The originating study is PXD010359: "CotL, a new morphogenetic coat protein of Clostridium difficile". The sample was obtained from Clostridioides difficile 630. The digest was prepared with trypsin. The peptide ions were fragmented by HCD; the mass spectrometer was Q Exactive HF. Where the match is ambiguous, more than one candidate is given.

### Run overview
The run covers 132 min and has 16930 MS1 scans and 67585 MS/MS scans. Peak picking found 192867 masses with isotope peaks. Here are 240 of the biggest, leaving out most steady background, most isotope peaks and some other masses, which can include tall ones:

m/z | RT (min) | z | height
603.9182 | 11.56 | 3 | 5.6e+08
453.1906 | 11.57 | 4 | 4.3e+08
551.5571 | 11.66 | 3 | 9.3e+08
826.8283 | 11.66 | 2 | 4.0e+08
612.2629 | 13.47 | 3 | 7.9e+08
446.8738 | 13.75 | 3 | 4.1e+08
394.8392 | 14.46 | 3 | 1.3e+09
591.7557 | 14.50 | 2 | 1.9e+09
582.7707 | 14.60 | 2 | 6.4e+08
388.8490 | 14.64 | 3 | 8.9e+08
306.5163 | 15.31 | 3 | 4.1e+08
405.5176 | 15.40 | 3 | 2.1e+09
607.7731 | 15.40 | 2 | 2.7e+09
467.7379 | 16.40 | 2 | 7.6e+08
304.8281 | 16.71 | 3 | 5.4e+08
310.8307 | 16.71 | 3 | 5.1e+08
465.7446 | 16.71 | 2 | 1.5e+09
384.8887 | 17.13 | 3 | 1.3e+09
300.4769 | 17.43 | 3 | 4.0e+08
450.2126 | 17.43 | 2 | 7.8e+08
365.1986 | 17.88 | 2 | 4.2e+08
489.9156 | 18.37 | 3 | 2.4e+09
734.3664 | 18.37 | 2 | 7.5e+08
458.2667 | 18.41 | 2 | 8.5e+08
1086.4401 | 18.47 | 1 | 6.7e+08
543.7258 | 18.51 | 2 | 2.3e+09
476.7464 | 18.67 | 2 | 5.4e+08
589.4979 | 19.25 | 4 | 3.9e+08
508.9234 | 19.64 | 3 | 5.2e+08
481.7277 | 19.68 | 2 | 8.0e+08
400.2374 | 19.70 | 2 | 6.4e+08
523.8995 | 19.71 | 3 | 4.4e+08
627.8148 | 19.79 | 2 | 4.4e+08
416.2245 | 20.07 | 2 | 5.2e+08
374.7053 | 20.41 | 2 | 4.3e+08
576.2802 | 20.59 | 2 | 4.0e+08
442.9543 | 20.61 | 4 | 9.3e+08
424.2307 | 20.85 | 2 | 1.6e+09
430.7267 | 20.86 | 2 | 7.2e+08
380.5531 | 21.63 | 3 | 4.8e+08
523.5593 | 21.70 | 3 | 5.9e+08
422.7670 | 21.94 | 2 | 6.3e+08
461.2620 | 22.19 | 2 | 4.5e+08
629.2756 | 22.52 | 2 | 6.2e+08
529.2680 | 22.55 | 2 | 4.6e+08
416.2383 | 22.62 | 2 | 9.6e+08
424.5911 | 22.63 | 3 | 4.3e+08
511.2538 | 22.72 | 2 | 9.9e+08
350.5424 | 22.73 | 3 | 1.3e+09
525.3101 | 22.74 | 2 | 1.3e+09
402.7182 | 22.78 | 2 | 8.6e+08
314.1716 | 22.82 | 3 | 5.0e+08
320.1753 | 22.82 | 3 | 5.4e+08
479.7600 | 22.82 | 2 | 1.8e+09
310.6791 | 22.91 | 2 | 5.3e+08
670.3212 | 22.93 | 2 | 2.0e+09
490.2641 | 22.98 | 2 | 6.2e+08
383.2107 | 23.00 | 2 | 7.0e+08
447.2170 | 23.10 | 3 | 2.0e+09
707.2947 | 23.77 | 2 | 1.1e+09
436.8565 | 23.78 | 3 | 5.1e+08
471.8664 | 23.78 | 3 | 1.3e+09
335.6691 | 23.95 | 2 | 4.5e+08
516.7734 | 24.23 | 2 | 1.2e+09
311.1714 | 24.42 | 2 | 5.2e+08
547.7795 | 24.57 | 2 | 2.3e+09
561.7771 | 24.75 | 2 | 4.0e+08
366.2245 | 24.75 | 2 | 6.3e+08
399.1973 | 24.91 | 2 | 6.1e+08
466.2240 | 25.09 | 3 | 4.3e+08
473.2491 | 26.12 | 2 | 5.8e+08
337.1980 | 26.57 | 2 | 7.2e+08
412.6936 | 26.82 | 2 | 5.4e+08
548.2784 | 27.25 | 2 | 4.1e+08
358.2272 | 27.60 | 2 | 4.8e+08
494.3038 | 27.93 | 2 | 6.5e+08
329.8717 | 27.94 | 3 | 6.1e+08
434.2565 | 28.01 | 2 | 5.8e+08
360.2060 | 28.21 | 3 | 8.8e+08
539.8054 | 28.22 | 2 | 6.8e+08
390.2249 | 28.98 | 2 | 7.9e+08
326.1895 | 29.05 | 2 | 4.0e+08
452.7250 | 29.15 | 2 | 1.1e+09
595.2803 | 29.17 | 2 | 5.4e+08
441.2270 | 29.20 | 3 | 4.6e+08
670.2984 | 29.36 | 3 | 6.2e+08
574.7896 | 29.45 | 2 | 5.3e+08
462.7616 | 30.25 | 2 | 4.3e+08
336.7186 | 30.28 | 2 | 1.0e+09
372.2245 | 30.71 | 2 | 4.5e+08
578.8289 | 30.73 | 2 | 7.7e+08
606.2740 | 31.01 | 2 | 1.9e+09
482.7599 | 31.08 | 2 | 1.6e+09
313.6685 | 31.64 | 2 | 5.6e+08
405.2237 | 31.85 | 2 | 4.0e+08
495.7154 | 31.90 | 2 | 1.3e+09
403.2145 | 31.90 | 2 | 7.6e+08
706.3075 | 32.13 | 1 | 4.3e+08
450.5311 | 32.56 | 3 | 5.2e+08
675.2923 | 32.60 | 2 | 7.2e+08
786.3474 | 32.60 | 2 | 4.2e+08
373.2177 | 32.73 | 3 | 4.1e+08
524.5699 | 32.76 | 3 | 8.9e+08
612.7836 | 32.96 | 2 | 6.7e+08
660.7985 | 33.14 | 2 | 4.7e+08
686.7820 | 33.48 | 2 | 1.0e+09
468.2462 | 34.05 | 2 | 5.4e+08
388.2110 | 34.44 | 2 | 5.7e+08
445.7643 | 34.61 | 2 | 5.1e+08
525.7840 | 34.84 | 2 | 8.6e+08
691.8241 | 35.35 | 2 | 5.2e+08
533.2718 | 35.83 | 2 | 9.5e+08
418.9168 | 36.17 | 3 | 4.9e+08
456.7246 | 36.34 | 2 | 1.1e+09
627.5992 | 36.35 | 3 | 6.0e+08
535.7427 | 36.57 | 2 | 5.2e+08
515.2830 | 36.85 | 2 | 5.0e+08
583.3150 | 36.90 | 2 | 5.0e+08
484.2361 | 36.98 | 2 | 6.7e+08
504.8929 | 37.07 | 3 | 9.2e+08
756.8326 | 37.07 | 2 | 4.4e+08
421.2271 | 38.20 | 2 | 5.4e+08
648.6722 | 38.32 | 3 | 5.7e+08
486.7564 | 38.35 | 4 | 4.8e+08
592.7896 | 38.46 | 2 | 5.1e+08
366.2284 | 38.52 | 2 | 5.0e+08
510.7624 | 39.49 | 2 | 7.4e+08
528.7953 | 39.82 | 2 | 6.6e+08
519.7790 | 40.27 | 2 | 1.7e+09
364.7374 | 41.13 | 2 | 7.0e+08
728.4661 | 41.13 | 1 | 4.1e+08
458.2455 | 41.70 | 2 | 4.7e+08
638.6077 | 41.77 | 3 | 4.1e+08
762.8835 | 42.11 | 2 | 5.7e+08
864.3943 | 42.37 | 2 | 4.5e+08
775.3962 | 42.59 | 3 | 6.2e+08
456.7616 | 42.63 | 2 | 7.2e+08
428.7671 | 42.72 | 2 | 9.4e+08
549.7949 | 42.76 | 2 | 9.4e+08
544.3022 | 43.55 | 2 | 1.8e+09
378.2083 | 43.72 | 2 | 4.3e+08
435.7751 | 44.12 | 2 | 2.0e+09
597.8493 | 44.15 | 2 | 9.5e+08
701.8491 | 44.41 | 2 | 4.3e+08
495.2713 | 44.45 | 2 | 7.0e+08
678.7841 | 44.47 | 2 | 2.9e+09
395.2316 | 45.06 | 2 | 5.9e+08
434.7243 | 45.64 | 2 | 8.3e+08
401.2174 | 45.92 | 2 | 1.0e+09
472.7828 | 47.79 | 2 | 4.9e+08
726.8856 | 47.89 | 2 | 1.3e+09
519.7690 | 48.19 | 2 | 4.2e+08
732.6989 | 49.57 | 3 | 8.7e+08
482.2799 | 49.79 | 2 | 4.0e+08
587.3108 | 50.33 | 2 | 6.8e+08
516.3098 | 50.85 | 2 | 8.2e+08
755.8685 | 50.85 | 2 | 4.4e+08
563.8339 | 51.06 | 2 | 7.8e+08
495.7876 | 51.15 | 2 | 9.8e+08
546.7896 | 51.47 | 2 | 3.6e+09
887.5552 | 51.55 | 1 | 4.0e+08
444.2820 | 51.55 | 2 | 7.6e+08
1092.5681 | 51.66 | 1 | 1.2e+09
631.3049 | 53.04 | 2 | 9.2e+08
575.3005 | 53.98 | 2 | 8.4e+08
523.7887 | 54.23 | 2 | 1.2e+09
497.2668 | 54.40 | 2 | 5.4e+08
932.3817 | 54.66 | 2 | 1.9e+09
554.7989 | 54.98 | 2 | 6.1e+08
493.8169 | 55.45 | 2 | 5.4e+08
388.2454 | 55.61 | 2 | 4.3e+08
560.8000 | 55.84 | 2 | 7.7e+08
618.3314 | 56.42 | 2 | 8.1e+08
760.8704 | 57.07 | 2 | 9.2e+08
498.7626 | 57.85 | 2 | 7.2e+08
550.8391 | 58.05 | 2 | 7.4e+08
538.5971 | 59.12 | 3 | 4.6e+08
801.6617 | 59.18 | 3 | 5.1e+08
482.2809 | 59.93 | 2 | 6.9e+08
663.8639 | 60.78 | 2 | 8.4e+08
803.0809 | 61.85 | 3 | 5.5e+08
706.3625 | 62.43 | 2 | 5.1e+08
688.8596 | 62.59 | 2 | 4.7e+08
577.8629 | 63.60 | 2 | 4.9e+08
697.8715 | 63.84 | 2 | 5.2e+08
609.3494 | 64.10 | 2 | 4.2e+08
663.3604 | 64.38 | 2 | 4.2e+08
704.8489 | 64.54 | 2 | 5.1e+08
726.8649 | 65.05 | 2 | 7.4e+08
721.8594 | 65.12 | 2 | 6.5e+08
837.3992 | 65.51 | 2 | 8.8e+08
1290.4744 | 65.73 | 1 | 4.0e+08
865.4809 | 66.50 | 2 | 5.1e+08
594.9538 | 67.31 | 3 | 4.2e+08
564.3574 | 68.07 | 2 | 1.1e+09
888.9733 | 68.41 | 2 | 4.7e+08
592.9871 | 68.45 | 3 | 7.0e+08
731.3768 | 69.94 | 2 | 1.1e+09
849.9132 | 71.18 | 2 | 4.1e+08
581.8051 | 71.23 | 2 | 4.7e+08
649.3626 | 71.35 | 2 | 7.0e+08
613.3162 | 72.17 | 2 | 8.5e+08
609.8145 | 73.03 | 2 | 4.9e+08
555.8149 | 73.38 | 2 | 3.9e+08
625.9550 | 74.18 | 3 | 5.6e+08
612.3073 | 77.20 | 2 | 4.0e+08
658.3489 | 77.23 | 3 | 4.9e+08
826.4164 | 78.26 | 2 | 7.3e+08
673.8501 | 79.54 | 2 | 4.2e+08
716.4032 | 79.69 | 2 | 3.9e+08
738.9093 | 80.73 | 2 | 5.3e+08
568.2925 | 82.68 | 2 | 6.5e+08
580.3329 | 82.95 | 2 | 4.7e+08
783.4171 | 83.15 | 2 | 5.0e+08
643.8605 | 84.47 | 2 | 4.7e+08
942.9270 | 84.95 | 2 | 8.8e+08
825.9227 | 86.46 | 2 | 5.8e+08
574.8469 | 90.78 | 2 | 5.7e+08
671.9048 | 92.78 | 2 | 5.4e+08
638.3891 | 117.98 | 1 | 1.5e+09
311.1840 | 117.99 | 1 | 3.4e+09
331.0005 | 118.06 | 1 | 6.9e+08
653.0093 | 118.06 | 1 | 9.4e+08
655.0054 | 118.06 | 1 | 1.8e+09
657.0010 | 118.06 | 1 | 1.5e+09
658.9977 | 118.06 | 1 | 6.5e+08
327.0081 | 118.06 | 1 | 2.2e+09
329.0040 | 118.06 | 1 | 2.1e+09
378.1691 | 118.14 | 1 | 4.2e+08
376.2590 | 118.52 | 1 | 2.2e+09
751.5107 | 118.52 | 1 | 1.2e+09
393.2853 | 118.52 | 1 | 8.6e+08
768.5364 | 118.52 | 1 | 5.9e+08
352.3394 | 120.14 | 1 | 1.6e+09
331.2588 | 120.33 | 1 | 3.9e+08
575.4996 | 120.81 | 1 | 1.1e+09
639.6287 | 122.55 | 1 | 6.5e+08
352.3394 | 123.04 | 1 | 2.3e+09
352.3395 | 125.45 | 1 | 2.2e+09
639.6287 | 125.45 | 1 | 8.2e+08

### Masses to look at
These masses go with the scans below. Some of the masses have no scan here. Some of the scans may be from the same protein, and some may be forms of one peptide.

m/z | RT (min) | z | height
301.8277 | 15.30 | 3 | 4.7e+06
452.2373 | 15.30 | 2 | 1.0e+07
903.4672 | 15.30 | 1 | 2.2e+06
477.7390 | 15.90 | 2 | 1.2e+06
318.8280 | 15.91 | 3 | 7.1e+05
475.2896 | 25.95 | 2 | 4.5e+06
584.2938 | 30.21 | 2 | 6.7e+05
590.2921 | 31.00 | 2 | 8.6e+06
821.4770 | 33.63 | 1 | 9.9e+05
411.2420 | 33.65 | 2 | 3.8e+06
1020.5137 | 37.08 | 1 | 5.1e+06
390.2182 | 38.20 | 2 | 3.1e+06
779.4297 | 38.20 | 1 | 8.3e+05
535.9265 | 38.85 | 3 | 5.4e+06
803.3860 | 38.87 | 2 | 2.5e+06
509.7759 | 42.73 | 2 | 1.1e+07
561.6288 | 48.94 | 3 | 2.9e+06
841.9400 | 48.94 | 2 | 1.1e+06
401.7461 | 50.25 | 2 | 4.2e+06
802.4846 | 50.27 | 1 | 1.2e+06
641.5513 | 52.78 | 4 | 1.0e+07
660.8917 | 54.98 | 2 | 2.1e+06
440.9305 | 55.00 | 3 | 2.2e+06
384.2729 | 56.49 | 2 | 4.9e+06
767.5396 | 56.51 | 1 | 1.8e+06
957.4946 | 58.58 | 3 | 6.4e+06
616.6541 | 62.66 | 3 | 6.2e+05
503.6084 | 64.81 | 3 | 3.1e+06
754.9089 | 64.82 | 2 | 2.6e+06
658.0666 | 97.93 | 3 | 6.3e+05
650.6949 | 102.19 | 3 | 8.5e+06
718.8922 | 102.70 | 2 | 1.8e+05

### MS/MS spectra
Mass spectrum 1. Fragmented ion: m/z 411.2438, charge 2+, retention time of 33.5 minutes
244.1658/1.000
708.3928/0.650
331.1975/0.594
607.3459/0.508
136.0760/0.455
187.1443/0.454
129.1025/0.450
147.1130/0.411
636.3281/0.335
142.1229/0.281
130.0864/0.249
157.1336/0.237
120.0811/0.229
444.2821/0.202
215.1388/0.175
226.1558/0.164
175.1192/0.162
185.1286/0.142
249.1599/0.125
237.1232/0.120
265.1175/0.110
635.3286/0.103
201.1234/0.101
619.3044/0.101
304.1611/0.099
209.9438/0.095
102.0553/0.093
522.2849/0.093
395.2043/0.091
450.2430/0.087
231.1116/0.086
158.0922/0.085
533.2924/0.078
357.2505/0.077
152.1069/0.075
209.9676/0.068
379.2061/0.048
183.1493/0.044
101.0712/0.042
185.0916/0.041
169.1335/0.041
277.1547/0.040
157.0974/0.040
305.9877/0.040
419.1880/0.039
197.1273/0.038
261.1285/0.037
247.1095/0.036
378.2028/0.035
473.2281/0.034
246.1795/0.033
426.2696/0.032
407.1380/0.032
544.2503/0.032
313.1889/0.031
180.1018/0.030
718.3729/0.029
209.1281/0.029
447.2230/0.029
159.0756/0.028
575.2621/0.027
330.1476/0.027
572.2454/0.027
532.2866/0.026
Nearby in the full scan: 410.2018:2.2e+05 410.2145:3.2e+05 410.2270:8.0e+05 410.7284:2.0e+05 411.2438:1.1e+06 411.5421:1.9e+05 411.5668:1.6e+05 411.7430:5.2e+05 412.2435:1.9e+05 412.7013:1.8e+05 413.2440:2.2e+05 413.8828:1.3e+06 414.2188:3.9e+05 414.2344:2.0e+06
Assigned peaks: 147.1130 [y1 +K]; 244.1658 [y2 +P]; 331.1975 [y3 +S]; 444.2821 [y4 +I]; 607.3459 [y5 +Y]; 708.3928 [y6 +T]; 215.1388 [b2 +IT]; 378.2028 [b3 +Y]; 129.1025 [y1-H2O]; 130.0864 [y1-NH3]; 226.1558 [y2-H2O]; 313.1889 [y3-H2O]; 426.2696 [y4-H2O]; 197.1273 [b2-H2O]; 187.1443 [a2]; 157.0974 [SP-CO internal]; 185.0916 [SP internal]; 201.1234 [IS internal]; 237.1232 [TY-CO internal]; 247.1095 [TY-H2O internal]; 249.1599 [YI-CO internal]; 265.1175 [TY internal]; 277.1547 [YI internal]; 136.0760 [imm. Y]
Candidates:
#1 ITYISPK (confidence 99%)
Protein: Ethanolamine reactivating factor for ammonia lyase eutBC (eutA, Q187M4)

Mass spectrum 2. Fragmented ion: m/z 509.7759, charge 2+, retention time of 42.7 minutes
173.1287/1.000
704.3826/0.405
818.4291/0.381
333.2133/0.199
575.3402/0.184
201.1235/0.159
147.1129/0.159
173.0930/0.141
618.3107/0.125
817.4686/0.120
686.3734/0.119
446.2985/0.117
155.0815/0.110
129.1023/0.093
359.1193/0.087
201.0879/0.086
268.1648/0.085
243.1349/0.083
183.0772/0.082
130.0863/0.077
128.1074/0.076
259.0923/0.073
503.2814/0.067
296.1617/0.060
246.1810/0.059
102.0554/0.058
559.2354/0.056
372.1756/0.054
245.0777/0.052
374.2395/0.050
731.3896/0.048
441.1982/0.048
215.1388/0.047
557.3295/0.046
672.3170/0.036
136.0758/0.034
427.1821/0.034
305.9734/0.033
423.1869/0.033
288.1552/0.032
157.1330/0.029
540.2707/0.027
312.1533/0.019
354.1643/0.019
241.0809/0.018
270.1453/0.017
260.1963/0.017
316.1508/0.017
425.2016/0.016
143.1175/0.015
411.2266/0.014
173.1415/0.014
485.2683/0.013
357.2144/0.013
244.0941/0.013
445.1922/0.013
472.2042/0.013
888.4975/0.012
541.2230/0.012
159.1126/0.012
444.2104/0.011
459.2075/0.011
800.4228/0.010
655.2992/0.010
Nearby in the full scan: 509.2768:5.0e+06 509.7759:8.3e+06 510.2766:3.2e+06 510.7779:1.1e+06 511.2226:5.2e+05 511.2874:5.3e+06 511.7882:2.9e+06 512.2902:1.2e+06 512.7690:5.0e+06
Assigned peaks: 147.1129 [y1 +K]; 260.1963 [y2 +I]; 374.2395 [y3 +N]; 503.2814 [y4 +E]; 618.3107 [y5 +D]; 731.3896 [y6 +I]; 818.4291 [y7 +S]; 201.1235 [b2 +SI]; 288.1552 [b3 +S]; 129.1023 [y1-H2O]; 130.0863 [y1-NH3]; 357.2144 [y3-NH3]; 485.2683 [y4-H2O]; 800.4228 [y7-H2O]; 270.1453 [b3-H2O]; 173.1287 [a2]; 244.0941 [EN internal]; 245.0777 [DE internal]; 316.1508 [SID internal]; 359.1193 [DEN internal]; 445.1922 [SIDE internal]; 472.2042 [IDEN internal]; 102.0554 [imm. E]
Candidates:
#1 SISIDENIK (confidence 99%)
Protein: Ethanolamine reactivating factor for ammonia lyase eutBC (eutA, Q187M4)

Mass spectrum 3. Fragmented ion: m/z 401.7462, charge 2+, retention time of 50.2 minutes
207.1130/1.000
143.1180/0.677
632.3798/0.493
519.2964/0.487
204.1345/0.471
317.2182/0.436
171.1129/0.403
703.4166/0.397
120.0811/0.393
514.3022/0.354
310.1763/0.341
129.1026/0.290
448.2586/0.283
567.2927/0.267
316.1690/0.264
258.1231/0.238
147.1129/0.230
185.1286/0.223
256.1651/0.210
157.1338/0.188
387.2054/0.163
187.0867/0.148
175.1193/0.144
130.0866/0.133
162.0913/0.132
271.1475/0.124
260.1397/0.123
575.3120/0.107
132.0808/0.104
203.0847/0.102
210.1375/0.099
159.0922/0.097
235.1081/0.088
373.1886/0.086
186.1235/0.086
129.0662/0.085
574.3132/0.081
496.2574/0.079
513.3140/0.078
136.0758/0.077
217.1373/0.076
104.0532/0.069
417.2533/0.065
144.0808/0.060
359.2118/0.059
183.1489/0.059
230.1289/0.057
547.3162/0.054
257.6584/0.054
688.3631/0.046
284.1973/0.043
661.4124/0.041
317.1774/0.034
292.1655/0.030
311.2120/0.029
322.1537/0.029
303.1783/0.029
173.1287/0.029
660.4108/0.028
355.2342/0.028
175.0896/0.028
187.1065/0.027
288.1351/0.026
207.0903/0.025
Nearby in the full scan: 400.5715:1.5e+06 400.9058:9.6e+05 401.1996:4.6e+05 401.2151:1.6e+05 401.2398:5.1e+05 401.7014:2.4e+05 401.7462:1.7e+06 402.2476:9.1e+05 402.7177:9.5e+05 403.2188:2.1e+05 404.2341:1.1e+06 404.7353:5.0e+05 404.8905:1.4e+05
Assigned peaks: 147.1129 [y1 +K]; 204.1345 [y2 +G]; 317.2182 [y3 +I]; 448.2586 [y4 +M]; 519.2964 [y5 +A]; 632.3798 [y6 +I]; 703.4166 [y7 +A]; 171.1129 [b2 +VA]; 284.1973 [b3 +I]; 355.2342 [b4 +A]; 129.1026 [y1-H2O]; 130.0866 [y1-NH3]; 186.1235 [y2-H2O]; 187.1065 [y2-NH3]; 143.1180 [a2]; 256.1651 [AIA internal]; 316.1690 [IAM internal]; 373.1886 [AMIG internal]; 387.2054 [AIAM internal]; 104.0532 [imm. M]
Candidates:
#1 VAIAMIGK (confidence 99%)
Protein: Ethanolamine reactivating factor for ammonia lyase eutBC (eutA, Q187M4)

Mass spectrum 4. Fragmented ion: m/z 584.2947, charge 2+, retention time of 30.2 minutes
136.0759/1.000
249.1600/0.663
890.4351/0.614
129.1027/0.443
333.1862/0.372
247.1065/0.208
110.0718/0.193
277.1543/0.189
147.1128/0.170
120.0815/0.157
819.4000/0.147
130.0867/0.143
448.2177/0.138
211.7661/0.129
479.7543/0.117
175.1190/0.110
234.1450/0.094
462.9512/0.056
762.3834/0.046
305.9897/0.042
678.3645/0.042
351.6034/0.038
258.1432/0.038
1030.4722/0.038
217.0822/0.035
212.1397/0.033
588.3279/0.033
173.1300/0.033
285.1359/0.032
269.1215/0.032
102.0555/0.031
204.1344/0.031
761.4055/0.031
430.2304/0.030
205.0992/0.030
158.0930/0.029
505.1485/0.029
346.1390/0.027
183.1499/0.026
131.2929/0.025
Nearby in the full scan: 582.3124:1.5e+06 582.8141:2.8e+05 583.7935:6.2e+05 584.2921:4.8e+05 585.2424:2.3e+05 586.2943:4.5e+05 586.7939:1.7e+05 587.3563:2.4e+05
Assigned peaks: 175.1190 [y1 +R]; 333.1862 [y3 +GT]; 448.2177 [y4 +D]; 762.3834 [y7 +SNL]; 819.4000 [y8 +G]; 890.4351 [y9 +A]; 277.1543 [b2 +YI]; 158.0930 [y1-NH3]; 249.1600 [a2]; 136.0759 [imm. Y]
Candidates:
#1 YIAGSNLDGTR as its M+1 isotope (confidence 99%)
Protein: 5'-nucleotidase (LBOJFJBN_00115, A0A2U9ADH8)

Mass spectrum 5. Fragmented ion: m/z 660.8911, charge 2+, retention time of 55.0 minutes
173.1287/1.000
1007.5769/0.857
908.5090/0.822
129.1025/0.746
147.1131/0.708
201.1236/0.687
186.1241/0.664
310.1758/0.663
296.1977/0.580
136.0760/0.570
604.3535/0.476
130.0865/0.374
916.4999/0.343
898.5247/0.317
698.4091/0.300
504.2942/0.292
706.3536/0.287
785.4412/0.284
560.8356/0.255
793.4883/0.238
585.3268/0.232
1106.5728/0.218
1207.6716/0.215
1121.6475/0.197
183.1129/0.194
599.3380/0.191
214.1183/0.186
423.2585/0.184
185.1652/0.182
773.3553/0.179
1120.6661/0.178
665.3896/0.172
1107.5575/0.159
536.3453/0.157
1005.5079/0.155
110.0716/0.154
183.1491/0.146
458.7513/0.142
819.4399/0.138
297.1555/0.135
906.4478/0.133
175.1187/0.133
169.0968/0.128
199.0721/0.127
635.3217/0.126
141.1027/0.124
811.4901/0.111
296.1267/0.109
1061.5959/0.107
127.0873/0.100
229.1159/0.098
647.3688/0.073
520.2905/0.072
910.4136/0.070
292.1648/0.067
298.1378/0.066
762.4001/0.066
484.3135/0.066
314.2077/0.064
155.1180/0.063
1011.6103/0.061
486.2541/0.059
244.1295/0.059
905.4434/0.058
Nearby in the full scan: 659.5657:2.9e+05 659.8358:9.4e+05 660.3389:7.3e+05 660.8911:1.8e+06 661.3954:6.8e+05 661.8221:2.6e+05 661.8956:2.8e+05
Assigned peaks: 147.1131 [y1 +K]; 310.1758 [y2 +Y]; 423.2585 [y3 +I]; 536.3453 [y4 +I]; 665.3896 [y5 +E]; 793.4883 [y6 +K]; 908.5090 [y7 +D]; 1007.5769 [y8 +V]; 504.2942 [y8++]; 1120.6661 [y9 +I]; 560.8356 [y9++]; 604.3535 [y10++ +S]; 201.1236 [b2 +IS]; 314.2077 [b3 +I]; 785.4412 [b7]; 898.5247 [b8 +I]; 1011.6103 [b9 +I]; 129.1025 [y1-H2O]; 130.0865 [y1-NH3]; 292.1648 [y2-H2O]; 183.1129 [b2-H2O]; 296.1977 [b3-H2O]; 173.1287 [a2]; 244.1295 [DK internal]; 484.3135 [KEII internal]; 486.2541 [DKEI internal]; 136.0760 [imm. Y]
Candidates:
#1 ISIVDKEIIYK (confidence 99%)
Protein: Ethanolamine reactivating factor for ammonia lyase eutBC (eutA, Q187M4)

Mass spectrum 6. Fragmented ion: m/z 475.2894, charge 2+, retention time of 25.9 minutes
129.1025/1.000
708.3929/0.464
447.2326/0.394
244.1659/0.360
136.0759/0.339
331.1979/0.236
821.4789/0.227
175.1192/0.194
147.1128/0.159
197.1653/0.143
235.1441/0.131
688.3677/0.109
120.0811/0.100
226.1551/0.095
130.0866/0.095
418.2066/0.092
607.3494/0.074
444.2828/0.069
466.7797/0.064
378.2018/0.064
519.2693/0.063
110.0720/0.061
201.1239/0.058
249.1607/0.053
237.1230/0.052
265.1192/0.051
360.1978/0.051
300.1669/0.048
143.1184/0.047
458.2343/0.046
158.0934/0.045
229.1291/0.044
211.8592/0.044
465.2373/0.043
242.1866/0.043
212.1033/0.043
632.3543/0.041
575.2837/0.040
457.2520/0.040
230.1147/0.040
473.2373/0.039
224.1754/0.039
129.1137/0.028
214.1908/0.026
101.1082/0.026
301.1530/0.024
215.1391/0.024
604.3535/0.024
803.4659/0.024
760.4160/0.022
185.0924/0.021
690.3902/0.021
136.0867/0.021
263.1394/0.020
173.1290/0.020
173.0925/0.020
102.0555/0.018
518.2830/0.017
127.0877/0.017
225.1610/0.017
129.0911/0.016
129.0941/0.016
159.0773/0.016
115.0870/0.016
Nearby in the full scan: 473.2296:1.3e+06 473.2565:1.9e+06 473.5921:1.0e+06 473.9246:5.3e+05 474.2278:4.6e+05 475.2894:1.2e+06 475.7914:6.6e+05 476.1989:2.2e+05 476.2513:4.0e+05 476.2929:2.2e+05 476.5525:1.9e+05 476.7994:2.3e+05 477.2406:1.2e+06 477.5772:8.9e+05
Compared with scan 1, the neutral mass is about 128.09 Da heavier. Shared peaks include scan 1's y1, y2, y3, y4, y5 and y6.
Assigned peaks: 147.1128 [y1 +K]; 244.1659 [y2 +P]; 331.1979 [y3 +S]; 444.2828 [y4 +I]; 607.3494 [y5 +Y]; 708.3929 [y6 +T]; 821.4789 [y7 +I]; 242.1866 [b2 +KI]; 803.4659 [b7]; 129.1025 [y1-H2O]; 130.0866 [y1-NH3]; 226.1551 [y2-H2O]; 224.1754 [b2-H2O]; 225.1610 [b2-NH3]; 101.1082 [a1]; 214.1908 [a2]; 466.7797 [parent-NH3++]; 378.2018 [ITY internal]; 465.2373 [TYIS internal]; 136.0759 [imm. Y]
Candidates:
#1 KITYISPK (confidence 99%)
Protein: Ethanolamine reactivating factor for ammonia lyase eutBC (eutA, Q187M4)

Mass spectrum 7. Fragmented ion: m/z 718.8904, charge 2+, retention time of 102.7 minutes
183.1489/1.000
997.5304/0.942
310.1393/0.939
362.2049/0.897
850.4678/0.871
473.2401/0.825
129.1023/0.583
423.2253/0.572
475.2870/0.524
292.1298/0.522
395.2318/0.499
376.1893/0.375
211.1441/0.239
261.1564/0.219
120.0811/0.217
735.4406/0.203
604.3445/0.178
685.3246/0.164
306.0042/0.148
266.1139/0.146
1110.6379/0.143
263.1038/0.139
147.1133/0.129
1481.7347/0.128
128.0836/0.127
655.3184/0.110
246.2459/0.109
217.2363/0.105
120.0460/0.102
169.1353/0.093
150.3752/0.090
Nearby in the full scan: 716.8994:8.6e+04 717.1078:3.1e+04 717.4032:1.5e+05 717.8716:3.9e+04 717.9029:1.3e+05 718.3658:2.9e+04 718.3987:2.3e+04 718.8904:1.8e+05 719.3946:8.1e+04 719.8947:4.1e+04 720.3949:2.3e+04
Assigned peaks: 147.1133 [y1 +K]; 261.1564 [y2 +N]; 362.2049 [y3 +T]; 475.2870 [y4 +I]; 735.4406 [y6 +FI]; 850.4678 [y7 +D]; 997.5304 [y8 +F]; 604.3445 [y10++ +PL]; 129.1023 [y1-H2O]; 310.1393 [b3-NH3]; 423.2253 [b4-NH3]; 685.3246 [b6-NH3]; 183.1489 [PL-CO internal]; 211.1441 [PL internal]; 263.1038 [FD internal]; 376.1893 [LFD internal]; 473.2401 [PLFD internal]; 120.0811 [imm. F]
Candidates:
#1 QTPLFDFIITNK (confidence 99%)
Protein: Ethanolamine reactivating factor for ammonia lyase eutBC (eutA, Q187M4)

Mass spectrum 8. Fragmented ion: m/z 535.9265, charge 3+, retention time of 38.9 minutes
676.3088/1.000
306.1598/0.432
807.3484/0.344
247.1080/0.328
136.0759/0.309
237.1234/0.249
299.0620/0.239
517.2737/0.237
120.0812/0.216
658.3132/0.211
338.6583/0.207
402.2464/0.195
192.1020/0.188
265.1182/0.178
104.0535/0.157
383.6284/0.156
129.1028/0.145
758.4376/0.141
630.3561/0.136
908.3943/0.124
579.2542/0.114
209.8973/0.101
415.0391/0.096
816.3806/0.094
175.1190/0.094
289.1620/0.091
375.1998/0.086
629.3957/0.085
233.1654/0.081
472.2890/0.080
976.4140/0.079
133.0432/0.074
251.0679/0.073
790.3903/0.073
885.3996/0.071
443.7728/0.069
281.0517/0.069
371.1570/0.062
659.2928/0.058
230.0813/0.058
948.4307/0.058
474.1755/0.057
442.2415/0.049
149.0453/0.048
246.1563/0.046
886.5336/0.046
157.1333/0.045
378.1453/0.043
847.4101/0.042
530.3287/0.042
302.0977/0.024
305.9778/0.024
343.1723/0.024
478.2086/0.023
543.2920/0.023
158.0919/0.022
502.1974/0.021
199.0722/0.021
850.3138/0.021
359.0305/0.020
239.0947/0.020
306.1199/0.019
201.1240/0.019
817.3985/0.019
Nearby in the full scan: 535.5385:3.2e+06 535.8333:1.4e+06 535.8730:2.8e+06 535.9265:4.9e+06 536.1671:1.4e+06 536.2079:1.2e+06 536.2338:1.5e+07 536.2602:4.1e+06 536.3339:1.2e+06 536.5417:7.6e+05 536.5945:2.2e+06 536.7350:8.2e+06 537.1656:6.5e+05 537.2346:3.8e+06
Assigned peaks: 175.1190 [y1 +R]; 289.1620 [y3 +GG]; 402.2464 [y4 +I]; 517.2737 [y5 +D]; 630.3561 [y6 +L]; 790.3903 [y7 +C[+57.0215]]; 847.4101 [y8 +G]; 343.1723 [b3 +RGE]; 442.2415 [b4 +V]; 543.2920 [b5 +T]; 658.3132 [b6 +D]; 816.3806 [b8 +TG]; 976.4140 [b9 +C[+57.0215]]; 158.0919 [y1-NH3]; 133.0432 [imm. C(cam)]
Candidates:
#1 RGEVTDTGC[+57.0215]LDIGGR (confidence 99%)
Protein: Ethanolamine reactivating factor for ammonia lyase eutBC (eutA, Q187M4)

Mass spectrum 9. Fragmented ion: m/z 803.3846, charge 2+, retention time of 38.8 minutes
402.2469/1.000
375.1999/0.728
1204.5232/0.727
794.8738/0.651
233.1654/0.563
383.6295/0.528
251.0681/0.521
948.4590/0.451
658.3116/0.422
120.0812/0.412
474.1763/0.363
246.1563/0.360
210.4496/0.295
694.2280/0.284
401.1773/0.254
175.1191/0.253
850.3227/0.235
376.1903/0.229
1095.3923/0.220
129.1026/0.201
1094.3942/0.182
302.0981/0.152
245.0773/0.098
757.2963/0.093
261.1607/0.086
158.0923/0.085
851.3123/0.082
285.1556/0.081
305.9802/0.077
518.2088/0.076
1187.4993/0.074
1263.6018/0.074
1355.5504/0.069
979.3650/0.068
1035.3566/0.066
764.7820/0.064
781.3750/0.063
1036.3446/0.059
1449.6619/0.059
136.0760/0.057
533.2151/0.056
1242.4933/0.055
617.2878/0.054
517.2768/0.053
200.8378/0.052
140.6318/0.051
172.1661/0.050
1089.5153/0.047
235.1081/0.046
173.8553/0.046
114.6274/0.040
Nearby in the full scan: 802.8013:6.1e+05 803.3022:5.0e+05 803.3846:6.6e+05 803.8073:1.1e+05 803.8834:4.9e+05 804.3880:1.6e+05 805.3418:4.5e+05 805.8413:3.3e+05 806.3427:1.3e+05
The same neutral mass as scan 8, at another charge and at about the same time. Recurring here: that scan's b6, y1, y4 and y5.
Assigned peaks: 175.1191 [y1 +R]; 402.2469 [y4 +IGG]; 517.2768 [y5 +D]; 948.4590 [y9]; 1263.6018 [y12 +VTD]; 1449.6619 [y14 +GE]; 658.3116 [b6]; 1089.5153 [b10]; 1204.5232 [b11 +D]; 158.0923 [y1-NH3]; 1187.4993 [b11-NH3]; 794.8738 [parent-NH3++]
Candidates:
#1 RGEVTDTGC[+57.0215]LDIGGR (confidence 90%)
Protein: Ethanolamine reactivating factor for ammonia lyase eutBC (eutA, Q187M4)

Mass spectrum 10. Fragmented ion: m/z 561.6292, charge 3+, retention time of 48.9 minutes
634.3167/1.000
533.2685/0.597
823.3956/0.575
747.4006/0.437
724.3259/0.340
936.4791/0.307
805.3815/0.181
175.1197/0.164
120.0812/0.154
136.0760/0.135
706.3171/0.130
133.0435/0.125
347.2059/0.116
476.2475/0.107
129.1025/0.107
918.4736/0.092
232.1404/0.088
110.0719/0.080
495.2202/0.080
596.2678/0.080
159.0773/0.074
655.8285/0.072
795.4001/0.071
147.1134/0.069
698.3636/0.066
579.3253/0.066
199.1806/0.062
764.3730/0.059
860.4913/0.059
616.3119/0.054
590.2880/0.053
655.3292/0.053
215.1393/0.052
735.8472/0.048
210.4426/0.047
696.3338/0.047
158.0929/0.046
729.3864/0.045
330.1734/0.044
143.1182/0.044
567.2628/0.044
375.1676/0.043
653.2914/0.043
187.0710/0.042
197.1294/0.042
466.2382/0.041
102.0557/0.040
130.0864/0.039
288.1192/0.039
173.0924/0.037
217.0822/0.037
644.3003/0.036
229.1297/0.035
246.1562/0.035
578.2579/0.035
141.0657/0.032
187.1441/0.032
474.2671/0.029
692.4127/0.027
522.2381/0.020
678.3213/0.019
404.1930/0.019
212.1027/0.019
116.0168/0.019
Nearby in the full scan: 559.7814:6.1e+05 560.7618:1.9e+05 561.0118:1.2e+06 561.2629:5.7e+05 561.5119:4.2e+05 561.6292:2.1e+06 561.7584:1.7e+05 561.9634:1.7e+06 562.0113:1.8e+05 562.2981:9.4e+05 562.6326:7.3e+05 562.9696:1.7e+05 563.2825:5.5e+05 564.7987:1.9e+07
Assigned peaks: 175.1197 [y1 +R]; 246.1562 [y2 +A]; 347.2059 [y3 +T]; 476.2475 [y4 +E]; 533.2685 [y5 +G]; 634.3167 [y6 +T]; 747.4006 [y7 +I]; 860.4913 [y8 +I]; 495.2202 [b4]; 596.2678 [b5 +T]; 653.2914 [b6 +G]; 724.3259 [b7 +A]; 823.3956 [b8 +V]; 936.4791 [b9 +I]; 158.0929 [y1-NH3]; 229.1297 [y2-NH3]; 616.3119 [y6-H2O]; 729.3864 [y7-H2O]; 578.2579 [b5-H2O]; 706.3171 [b7-H2O]; 805.3815 [b8-H2O]; 918.4736 [b9-H2O]; 102.0557 [a1]; 217.0822 [a2]; 696.3338 [a7]; 795.4001 [a8]; 141.0657 [TG-H2O internal]; 159.0773 [TG internal]; 173.0924 [TA internal]; 187.0710 [GE internal]; 187.1441 [IT-CO internal]; 197.1294 [IT-H2O internal]; 215.1393 [IT internal]; 288.1192 [TGE internal]; 110.0719 [imm. H]
Candidates:
#1 EDIHTGAVIITGETAR (confidence 99%)
Protein: Ethanolamine reactivating factor for ammonia lyase eutBC (eutA, Q187M4)

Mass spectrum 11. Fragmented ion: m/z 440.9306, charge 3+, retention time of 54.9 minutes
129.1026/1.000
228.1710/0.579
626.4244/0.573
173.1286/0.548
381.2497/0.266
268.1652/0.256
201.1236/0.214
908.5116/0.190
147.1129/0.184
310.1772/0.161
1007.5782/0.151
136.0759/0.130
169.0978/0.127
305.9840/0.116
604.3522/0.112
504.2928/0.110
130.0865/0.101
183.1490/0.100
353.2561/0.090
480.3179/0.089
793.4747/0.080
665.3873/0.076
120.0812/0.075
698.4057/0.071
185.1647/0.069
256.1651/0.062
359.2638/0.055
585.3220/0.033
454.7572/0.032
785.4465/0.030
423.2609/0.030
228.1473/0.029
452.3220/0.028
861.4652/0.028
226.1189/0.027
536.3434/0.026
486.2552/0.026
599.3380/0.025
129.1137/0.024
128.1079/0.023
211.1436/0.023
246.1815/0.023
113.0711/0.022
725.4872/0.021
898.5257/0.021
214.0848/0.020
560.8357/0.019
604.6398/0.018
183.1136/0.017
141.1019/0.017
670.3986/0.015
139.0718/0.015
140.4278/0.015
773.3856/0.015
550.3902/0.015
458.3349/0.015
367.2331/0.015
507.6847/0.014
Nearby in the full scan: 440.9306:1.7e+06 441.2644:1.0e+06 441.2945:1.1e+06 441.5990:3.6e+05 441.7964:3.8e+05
The same neutral mass as scan 5, at another charge and at about the same time. Shared peaks include scan 5's y3, y4, y5, y7, y8, y8++, y9++ and y10++.
Assigned peaks: 147.1129 [y1 +K]; 310.1772 [y2 +Y]; 423.2609 [y3 +I]; 536.3434 [y4 +I]; 665.3873 [y5 +E]; 908.5116 [y7 +DK]; 454.7572 [y7++]; 1007.5782 [y8 +V]; 504.2928 [y8++]; 560.8357 [y9++ +I]; 604.3522 [y10++ +S]; 201.1236 [b2 +IS]; 785.4465 [b7]; 898.5257 [b8 +I]; 129.1026 [y1-H2O]; 130.0865 [y1-NH3]; 183.1136 [b2-H2O]; 173.1286 [a2]; 486.2552 [DKEI internal]; 136.0759 [imm. Y]
Candidates:
#1 ISIVDKEIIYK (confidence 99%)
Protein: Ethanolamine reactivating factor for ammonia lyase eutBC (eutA, Q187M4)

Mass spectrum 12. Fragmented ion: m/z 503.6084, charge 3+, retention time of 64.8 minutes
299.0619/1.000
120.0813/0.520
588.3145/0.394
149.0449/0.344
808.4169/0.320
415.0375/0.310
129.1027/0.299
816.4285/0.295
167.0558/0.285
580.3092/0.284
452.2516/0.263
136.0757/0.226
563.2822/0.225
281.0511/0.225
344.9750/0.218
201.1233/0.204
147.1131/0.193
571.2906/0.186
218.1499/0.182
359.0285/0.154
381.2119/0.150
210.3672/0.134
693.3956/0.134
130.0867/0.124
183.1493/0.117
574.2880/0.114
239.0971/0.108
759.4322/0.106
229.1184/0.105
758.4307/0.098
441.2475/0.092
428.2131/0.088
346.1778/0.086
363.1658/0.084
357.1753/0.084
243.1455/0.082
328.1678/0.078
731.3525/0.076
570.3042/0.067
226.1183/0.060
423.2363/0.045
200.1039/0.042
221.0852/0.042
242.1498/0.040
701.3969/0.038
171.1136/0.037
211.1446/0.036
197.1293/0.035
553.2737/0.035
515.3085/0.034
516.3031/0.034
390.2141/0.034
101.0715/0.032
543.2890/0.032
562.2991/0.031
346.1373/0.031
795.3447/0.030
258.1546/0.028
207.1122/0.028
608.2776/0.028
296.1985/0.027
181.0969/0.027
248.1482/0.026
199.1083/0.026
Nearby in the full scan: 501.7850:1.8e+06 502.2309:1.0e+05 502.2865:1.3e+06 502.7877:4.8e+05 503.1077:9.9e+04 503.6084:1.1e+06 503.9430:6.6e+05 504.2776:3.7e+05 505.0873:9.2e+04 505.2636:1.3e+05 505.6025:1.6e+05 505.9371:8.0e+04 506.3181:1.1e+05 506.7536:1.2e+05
Assigned peaks: 147.1131 [y1 +K]; 218.1499 [y2 +A]; 381.2119 [y3 +Y]; 452.2516 [y4 +A]; 580.3092 [y5 +Q]; 693.3956 [y6 +I]; 808.4169 [y7 +D]; 243.1455 [b2 +KN]; 441.2475 [b4 +PT]; 588.3145 [b5 +F]; 701.3969 [b6 +L]; 816.4285 [b7 +D]; 129.1027 [y1-H2O]; 130.0867 [y1-NH3]; 201.1233 [y2-NH3]; 563.2822 [y5-NH3]; 226.1183 [b2-NH3]; 423.2363 [b4-H2O]; 570.3042 [b5-H2O]; 571.2906 [b5-NH3]; 171.1136 [PT-CO internal]; 181.0969 [PT-H2O internal]; 199.1083 [PT internal]; 200.1039 [QA internal]; 229.1184 [LD internal]; 242.1498 [IQ internal]; 328.1678 [PTF-H2O internal]; 346.1778 [PTF internal]; 357.1753 [DIQ internal]; 363.1658 [QAY internal]; 428.2131 [DIQA internal]; 574.2880 [PTFLD internal]; 101.0715 [imm. Q]; 120.0813 [imm. F]; 136.0757 [imm. Y]
Candidates:
#1 KNPTFLDIQAYAK (confidence 99%)
Protein: Ethanolamine reactivating factor for ammonia lyase eutBC (eutA, Q187M4)

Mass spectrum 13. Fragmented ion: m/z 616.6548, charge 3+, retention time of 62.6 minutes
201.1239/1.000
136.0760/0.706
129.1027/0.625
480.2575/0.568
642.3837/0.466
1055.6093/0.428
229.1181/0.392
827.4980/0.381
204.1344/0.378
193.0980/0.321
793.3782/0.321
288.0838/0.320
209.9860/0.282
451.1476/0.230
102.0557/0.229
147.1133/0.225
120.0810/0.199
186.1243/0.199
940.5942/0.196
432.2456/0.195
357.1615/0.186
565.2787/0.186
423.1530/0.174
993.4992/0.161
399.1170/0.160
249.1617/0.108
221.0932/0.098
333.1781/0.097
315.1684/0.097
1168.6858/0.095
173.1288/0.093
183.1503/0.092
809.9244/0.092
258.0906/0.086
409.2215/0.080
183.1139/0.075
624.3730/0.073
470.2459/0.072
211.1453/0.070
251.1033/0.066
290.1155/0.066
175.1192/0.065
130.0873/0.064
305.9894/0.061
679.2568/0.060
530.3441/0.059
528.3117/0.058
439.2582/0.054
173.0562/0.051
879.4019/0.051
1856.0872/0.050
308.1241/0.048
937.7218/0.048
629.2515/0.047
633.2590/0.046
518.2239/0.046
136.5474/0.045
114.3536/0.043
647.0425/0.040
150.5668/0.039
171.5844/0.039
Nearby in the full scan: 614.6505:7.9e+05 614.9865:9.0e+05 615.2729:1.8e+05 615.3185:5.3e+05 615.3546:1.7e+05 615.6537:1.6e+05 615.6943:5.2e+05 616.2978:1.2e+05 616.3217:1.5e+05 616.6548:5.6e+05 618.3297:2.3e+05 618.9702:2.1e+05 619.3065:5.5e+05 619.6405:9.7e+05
Assigned peaks: 147.1133 [y1 +K]; 204.1344 [y2 +G]; 333.1781 [y3 +E]; 432.2456 [y4 +V]; 642.3837 [y6 +PI]; 827.4980 [y8 +GK]; 940.5942 [y9 +I]; 1055.6093 [y10 +D]; 528.3117 [y10++]; 1168.6858 [y11 +I]; 809.9244 [y15++]; 229.1181 [b2 +VE]; 679.2568 [b6]; 129.1027 [y1-H2O]; 130.0873 [y1-NH3]; 186.1243 [y2-H2O]; 315.1684 [y3-H2O]; 624.3730 [y6-H2O]; 201.1239 [a2]; 173.0562 [N[+0.9840]G internal]; 183.1503 [PI-CO internal]; 211.1453 [PI internal]; 288.0838 [N[+0.9840]GD internal]; 439.2582 [PIVE internal]; 451.1476 [N[+0.9840]GDY internal]; 102.0557 [imm. E]; 136.0760 [imm. Y]
Candidates:
#1 VEN[+0.9840]GDYIDIGKPIVEGK as its M+1 isotope (confidence 90%)
Protein: Ethanolamine reactivating factor for ammonia lyase eutBC (eutA, Q187M4)

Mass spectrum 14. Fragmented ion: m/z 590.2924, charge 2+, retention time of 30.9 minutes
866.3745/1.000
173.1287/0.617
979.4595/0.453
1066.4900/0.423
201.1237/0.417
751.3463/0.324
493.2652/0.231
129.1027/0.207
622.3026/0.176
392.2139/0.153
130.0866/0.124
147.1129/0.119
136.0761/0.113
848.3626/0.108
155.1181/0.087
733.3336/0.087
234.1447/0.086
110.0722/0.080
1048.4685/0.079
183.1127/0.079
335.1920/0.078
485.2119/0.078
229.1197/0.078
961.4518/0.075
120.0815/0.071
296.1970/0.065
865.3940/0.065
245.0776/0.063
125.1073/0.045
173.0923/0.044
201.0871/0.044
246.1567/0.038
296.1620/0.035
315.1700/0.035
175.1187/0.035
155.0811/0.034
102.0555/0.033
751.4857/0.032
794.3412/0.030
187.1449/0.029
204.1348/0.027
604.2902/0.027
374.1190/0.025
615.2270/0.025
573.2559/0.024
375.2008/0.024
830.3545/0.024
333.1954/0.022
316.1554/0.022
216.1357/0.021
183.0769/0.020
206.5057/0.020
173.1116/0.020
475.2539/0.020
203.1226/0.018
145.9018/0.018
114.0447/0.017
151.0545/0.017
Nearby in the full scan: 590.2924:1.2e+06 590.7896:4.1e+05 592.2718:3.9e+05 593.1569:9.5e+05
Assigned peaks: 147.1129 [y1 +K]; 234.1447 [y2 +S]; 335.1920 [y3 +T]; 392.2139 [y4 +G]; 493.2652 [y5 +T]; 622.3026 [y6 +E]; 751.3463 [y7 +E]; 866.3745 [y8 +D]; 979.4595 [y9 +I]; 1066.4900 [y10 +S]; 201.1237 [b2 +LS]; 129.1027 [y1-H2O]; 130.0866 [y1-NH3]; 216.1357 [y2-H2O]; 475.2539 [y5-H2O]; 604.2902 [y6-H2O]; 733.3336 [y7-H2O]; 848.3626 [y8-H2O]; 961.4518 [y9-H2O]; 183.1127 [b2-H2O]; 296.1970 [b3-H2O]; 173.1287 [a2]; 229.1197 [ID internal]; 245.0776 [DE internal]; 374.1190 [DEE internal]; 102.0555 [imm. E]
Candidates:
#1 LSIDEETGTSK (confidence 99%)
Protein: Ethanolamine reactivating factor for ammonia lyase eutBC (eutA, Q187M4)

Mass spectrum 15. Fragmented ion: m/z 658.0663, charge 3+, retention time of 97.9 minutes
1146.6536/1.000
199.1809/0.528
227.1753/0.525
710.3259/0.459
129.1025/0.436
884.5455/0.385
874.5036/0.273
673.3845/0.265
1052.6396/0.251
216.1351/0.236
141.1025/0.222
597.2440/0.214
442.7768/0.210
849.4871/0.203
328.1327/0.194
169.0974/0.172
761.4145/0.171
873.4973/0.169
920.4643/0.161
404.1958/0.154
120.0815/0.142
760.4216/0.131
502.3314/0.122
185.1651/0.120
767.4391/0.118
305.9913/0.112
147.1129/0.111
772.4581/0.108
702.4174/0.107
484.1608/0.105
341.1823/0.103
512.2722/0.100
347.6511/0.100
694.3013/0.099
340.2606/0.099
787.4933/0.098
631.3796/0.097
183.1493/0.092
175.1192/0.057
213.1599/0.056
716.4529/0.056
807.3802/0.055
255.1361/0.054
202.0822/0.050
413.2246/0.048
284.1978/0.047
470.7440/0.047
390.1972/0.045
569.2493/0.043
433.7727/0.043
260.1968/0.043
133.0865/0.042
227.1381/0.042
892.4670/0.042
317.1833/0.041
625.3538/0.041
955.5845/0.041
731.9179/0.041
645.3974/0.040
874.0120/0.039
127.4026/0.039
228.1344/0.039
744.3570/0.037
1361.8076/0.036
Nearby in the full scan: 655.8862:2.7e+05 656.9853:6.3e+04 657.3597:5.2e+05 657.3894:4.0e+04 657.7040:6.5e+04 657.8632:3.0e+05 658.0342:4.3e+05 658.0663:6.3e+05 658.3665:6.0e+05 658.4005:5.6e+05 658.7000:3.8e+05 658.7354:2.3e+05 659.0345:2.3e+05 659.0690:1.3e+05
Assigned peaks: 175.1192 [y1 +R]; 502.3314 [y4 +TIL]; 631.3796 [y5 +E]; 702.4174 [y6 +A]; 849.4871 [y7 +F]; 1146.6536 [y10 +PTV]; 731.9179 [y13++ +TSK]; 767.4391 [y14++ +A]; 227.1753 [b2 +IL]; 340.2606 [b3 +L]; 199.1809 [a2]; 284.1978 [LVA internal]; 317.1833 [TSK internal]; 120.0815 [imm. F]
Candidates:
#1 ILLVATSKPTVFAETILR (confidence 99%)
Protein: 5'-nucleotidase (LBOJFJBN_00115, A0A2U9ADH8)

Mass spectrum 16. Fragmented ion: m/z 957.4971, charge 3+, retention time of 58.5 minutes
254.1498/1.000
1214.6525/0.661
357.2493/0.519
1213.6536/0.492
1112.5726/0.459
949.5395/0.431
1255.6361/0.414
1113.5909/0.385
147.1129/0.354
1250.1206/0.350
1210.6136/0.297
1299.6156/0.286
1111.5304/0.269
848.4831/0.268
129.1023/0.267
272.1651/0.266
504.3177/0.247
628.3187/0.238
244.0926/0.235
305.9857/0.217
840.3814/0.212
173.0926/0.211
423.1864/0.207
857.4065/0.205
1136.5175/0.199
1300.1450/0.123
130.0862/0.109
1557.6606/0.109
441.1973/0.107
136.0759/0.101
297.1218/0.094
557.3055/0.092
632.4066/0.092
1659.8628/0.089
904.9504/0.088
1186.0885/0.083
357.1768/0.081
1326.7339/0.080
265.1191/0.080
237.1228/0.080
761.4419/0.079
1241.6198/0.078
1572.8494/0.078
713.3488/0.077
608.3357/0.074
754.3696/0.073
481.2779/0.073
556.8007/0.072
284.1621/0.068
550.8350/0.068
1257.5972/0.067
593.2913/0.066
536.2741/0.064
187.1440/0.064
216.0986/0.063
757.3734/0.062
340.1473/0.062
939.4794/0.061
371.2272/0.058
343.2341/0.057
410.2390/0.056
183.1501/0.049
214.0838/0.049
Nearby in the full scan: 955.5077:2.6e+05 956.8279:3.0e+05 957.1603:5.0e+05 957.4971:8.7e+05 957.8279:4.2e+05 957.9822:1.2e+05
Assigned peaks: 147.1129 [y1 +K]; 357.2493 [y3 +PL]; 504.3177 [y4 +F]; 632.4066 [y5 +K]; 761.4419 [y6 +E]; 848.4831 [y7 +S]; 949.5395 [y8 +T]; 556.8007 [y9++ +Y]; 1213.6536 [y10 +T]; 1326.7339 [y11 +I]; 173.0926 [b2 +AT]; 272.1651 [b3 +V]; 371.2272 [b4 +V]; 1111.5304 [b12]; 1210.6136 [b13 +V]; 129.1023 [y1-H2O]; 130.0862 [y1-NH3]; 254.1498 [b3-H2O]; 410.2390 [b5-H2O]; 481.2779 [b6-H2O]; 343.2341 [a4]; 216.0986 [AGS internal]; 237.1228 [TY-CO internal]; 265.1191 [TY internal]; 136.0759 [imm. Y]; 557.3055 [y9++ isotope]; 1214.6525 [y10 isotope]
Candidates:
#1 ATVVGAGSHTTEVSGSTITYTSEKFPLK as its M+2 isotope (confidence 99%)
Protein: Ethanolamine reactivating factor for ammonia lyase eutBC (eutA, Q187M4)

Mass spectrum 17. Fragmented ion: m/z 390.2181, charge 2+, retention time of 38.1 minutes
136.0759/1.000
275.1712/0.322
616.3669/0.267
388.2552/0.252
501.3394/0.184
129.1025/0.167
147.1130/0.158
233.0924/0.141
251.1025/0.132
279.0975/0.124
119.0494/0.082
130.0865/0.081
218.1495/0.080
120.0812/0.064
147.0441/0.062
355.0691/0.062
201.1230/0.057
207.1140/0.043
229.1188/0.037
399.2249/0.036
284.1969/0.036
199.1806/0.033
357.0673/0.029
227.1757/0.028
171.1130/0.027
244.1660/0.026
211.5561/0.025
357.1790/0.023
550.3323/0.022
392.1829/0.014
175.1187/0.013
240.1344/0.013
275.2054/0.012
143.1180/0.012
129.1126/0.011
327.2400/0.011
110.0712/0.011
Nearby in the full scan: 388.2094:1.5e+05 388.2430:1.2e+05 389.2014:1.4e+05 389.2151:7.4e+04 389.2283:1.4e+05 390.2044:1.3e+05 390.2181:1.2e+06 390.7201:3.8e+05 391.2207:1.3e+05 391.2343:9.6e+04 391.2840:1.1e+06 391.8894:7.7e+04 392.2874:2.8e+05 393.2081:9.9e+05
Assigned peaks: 147.1130 [y1 +K]; 218.1495 [y2 +A]; 275.1712 [y3 +G]; 388.2552 [y4 +I]; 501.3394 [y5 +I]; 616.3669 [y6 +D]; 279.0975 [b2 +YD]; 392.1829 [b3 +I]; 129.1025 [y1-H2O]; 130.0865 [y1-NH3]; 201.1230 [y2-NH3]; 251.1025 [a2]; 143.1180 [IG-CO internal]; 171.1130 [IG internal]; 199.1806 [II-CO internal]; 227.1757 [II internal]; 229.1188 [DI internal]; 284.1969 [IIG internal]; 399.2249 [DIIG internal]; 136.0759 [imm. Y]
Candidates:
#1 YDIIGAK (confidence 99%)
Protein: 5'-nucleotidase (LBOJFJBN_00115, A0A2U9ADH8)

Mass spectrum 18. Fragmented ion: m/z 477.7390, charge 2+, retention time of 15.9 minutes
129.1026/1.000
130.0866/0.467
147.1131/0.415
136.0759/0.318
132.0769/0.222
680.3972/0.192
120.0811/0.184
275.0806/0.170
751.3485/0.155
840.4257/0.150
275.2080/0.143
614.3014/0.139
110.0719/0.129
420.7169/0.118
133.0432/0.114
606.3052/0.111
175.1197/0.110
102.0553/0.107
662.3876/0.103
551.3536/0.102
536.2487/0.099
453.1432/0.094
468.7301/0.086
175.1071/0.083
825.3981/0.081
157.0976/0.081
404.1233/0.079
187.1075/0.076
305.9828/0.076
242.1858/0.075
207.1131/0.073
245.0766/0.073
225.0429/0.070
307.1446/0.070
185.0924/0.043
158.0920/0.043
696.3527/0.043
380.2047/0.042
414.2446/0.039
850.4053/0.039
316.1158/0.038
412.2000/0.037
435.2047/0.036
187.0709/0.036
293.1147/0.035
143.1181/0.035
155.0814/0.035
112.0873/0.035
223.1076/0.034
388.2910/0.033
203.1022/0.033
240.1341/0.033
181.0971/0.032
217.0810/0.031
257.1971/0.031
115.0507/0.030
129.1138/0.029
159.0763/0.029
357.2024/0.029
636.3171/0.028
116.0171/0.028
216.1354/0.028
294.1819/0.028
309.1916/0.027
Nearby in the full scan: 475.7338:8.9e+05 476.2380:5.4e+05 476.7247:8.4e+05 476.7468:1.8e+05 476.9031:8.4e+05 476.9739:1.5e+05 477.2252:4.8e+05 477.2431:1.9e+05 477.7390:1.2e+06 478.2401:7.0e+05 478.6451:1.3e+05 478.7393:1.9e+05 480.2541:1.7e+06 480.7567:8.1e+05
Assigned peaks: 147.1131 [y1 +K]; 275.2080 [y2 +K]; 388.2910 [y3 +L]; 551.3536 [y4 +Y]; 680.3972 [y5 +E]; 840.4257 [y6 +C[+57.0215]]; 420.7169 [y6++]; 275.0806 [b2 +NC[+57.0215]]; 404.1233 [b3 +E]; 129.1026 [y1-H2O]; 130.0866 [y1-NH3]; 257.1971 [y2-H2O]; 662.3876 [y5-H2O]; 412.2000 [y6-NH3++]; 468.7301 [parent-H2O++]; 453.1432 [C[+57.0215]EY internal]; 102.0553 [imm. E]; 133.0432 [imm. C(cam)]; 136.0759 [imm. Y]
Candidates:
#1 NC[+57.0215]EYLKK (confidence 99%)
Protein: Ethanolamine reactivating factor for ammonia lyase eutBC (eutA, Q187M4)

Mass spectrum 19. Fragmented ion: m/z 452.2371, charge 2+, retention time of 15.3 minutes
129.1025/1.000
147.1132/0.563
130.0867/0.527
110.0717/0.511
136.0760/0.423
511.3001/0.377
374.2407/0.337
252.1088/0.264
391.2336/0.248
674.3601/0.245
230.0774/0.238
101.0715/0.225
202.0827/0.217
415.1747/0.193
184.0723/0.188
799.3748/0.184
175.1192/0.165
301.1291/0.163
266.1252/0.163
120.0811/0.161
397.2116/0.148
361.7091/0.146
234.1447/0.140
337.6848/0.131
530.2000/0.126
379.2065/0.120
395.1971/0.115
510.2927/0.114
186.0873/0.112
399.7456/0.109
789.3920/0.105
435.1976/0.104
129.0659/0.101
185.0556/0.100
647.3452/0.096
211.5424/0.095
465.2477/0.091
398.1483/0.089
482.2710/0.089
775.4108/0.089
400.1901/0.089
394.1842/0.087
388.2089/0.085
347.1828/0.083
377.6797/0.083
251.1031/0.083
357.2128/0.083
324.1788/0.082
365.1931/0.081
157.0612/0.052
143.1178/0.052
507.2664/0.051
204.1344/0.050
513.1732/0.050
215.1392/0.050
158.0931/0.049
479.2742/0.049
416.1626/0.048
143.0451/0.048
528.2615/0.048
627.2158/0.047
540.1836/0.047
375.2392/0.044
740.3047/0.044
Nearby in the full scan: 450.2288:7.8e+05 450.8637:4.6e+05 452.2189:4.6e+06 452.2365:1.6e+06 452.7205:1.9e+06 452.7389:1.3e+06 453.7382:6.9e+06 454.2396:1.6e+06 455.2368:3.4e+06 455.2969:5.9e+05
Assigned peaks: 147.1132 [y1 +K]; 234.1447 [y2 +S]; 397.2116 [y3 +Y]; 510.2927 [y4 +I]; 647.3452 [y5 +H]; 324.1788 [y5++]; 775.4108 [y7 +GA]; 388.2089 [y7++]; 129.0659 [b2 +GA]; 186.0873 [b3 +G]; 394.1842 [b5 +AH]; 507.2664 [b6 +I]; 129.1025 [y1-H2O]; 130.0867 [y1-NH3]; 379.2065 [y7-H2O++]; 101.0715 [a2]; 158.0931 [a3]; 479.2742 [a6]; 266.1252 [GAH internal]; 110.0717 [imm. H]; 136.0760 [imm. Y]
Candidates:
#1 GAGAHIYSK (confidence 99%)
Protein: Ethanolamine reactivating factor for ammonia lyase eutBC (eutA, Q187M4)

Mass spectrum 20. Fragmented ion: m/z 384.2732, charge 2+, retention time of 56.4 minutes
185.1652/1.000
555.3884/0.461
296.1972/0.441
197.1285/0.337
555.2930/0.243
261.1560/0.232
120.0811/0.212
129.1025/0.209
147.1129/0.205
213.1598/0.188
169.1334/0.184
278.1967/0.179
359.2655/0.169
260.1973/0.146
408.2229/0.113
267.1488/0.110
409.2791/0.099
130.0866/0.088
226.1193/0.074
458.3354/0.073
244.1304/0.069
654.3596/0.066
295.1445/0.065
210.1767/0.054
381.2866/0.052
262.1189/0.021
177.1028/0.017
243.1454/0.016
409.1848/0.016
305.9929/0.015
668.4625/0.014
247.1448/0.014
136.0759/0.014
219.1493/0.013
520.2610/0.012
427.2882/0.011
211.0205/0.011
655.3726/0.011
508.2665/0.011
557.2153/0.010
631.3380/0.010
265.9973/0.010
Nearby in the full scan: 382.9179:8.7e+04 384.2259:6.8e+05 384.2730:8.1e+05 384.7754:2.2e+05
Assigned peaks: 147.1129 [y1 +K]; 260.1973 [y2 +I]; 359.2655 [y3 +V]; 458.3354 [y4 +V]; 555.3884 [y5 +P]; 278.1967 [y5++]; 213.1598 [b2 +VL]; 409.2791 [b4 +PV]; 129.1025 [y1-H2O]; 130.0866 [y1-NH3]; 185.1652 [a2]; 381.2866 [a4]; 169.1334 [PV-CO internal]; 197.1285 [PV internal]; 296.1972 [PVV internal]
Candidates:
#1 VLPVVIK (confidence 99%)
Protein: Ethanolamine reactivating factor for ammonia lyase eutBC (eutA, Q187M4)

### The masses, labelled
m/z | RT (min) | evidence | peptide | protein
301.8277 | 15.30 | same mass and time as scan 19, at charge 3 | GAGAHIYSK | eutA
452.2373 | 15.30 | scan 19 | GAGAHIYSK | eutA
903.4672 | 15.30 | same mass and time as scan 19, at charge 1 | GAGAHIYSK | eutA
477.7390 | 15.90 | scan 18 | NC[+57.0215]EYLKK | eutA
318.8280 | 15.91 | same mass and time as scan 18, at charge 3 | NC[+57.0215]EYLKK | eutA
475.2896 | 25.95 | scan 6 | KITYISPK | eutA
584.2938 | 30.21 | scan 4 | YIAGSNLDGTR as its M+1 isotope | 5'-nucleotidase (A0A2U9ADH8)
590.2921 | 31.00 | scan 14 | LSIDEETGTSK | eutA
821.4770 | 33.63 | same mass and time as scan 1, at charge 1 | ITYISPK | eutA
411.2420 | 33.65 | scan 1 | ITYISPK | eutA
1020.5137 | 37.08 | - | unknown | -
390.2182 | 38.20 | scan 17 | YDIIGAK | 5'-nucleotidase (A0A2U9ADH8)
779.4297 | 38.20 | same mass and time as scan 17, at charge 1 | YDIIGAK | 5'-nucleotidase (A0A2U9ADH8)
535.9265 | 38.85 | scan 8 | RGEVTDTGC[+57.0215]LDIGGR | eutA
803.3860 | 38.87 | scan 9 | RGEVTDTGC[+57.0215]LDIGGR | eutA
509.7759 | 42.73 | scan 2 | SISIDENIK | eutA
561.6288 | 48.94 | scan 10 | EDIHTGAVIITGETAR | eutA
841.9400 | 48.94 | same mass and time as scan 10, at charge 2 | EDIHTGAVIITGETAR | eutA
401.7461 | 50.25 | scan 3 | VAIAMIGK | eutA
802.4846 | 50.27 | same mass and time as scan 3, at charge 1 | VAIAMIGK | eutA
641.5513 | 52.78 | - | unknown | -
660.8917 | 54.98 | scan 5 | ISIVDKEIIYK | eutA
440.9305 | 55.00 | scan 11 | ISIVDKEIIYK | eutA
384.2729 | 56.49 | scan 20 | VLPVVIK | eutA
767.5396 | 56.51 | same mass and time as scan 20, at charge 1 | VLPVVIK | eutA
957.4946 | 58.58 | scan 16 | ATVVGAGSHTTEVSGSTITYTSEKFPLK as its M+2 isotope | eutA
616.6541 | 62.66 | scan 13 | VEN[+0.9840]GDYIDIGKPIVEGK as its M+1 isotope | eutA
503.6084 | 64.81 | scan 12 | KNPTFLDIQAYAK | eutA
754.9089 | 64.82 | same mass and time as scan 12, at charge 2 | KNPTFLDIQAYAK | eutA
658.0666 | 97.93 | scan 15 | ILLVATSKPTVFAETILR | 5'-nucleotidase (A0A2U9ADH8)
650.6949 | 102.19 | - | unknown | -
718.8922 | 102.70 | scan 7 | QTPLFDFIITNK | eutA

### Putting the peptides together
- Scans 1, 2, 3, 5, 6, 7, 8, 9, 10, 11, 12, 13, 14, 16, 18, 19 and 20: 15 peptides of Ethanolamine reactivating factor for ammonia lyase eutBC (eutA, Q187M4). These scans cover residues 38-48, 83-98, 133-141, 164-178, 188-195, 238-258, 295-301, 313-340, 347-357, 379-399 and 449-472 of its 477 residues.
- Scans 4, 15 and 17: 3 peptides of 5'-nucleotidase (LBOJFJBN_00115, A0A2U9ADH8). These scans cover residues 104-121, 131-141 and 171-177 of its 216 residues.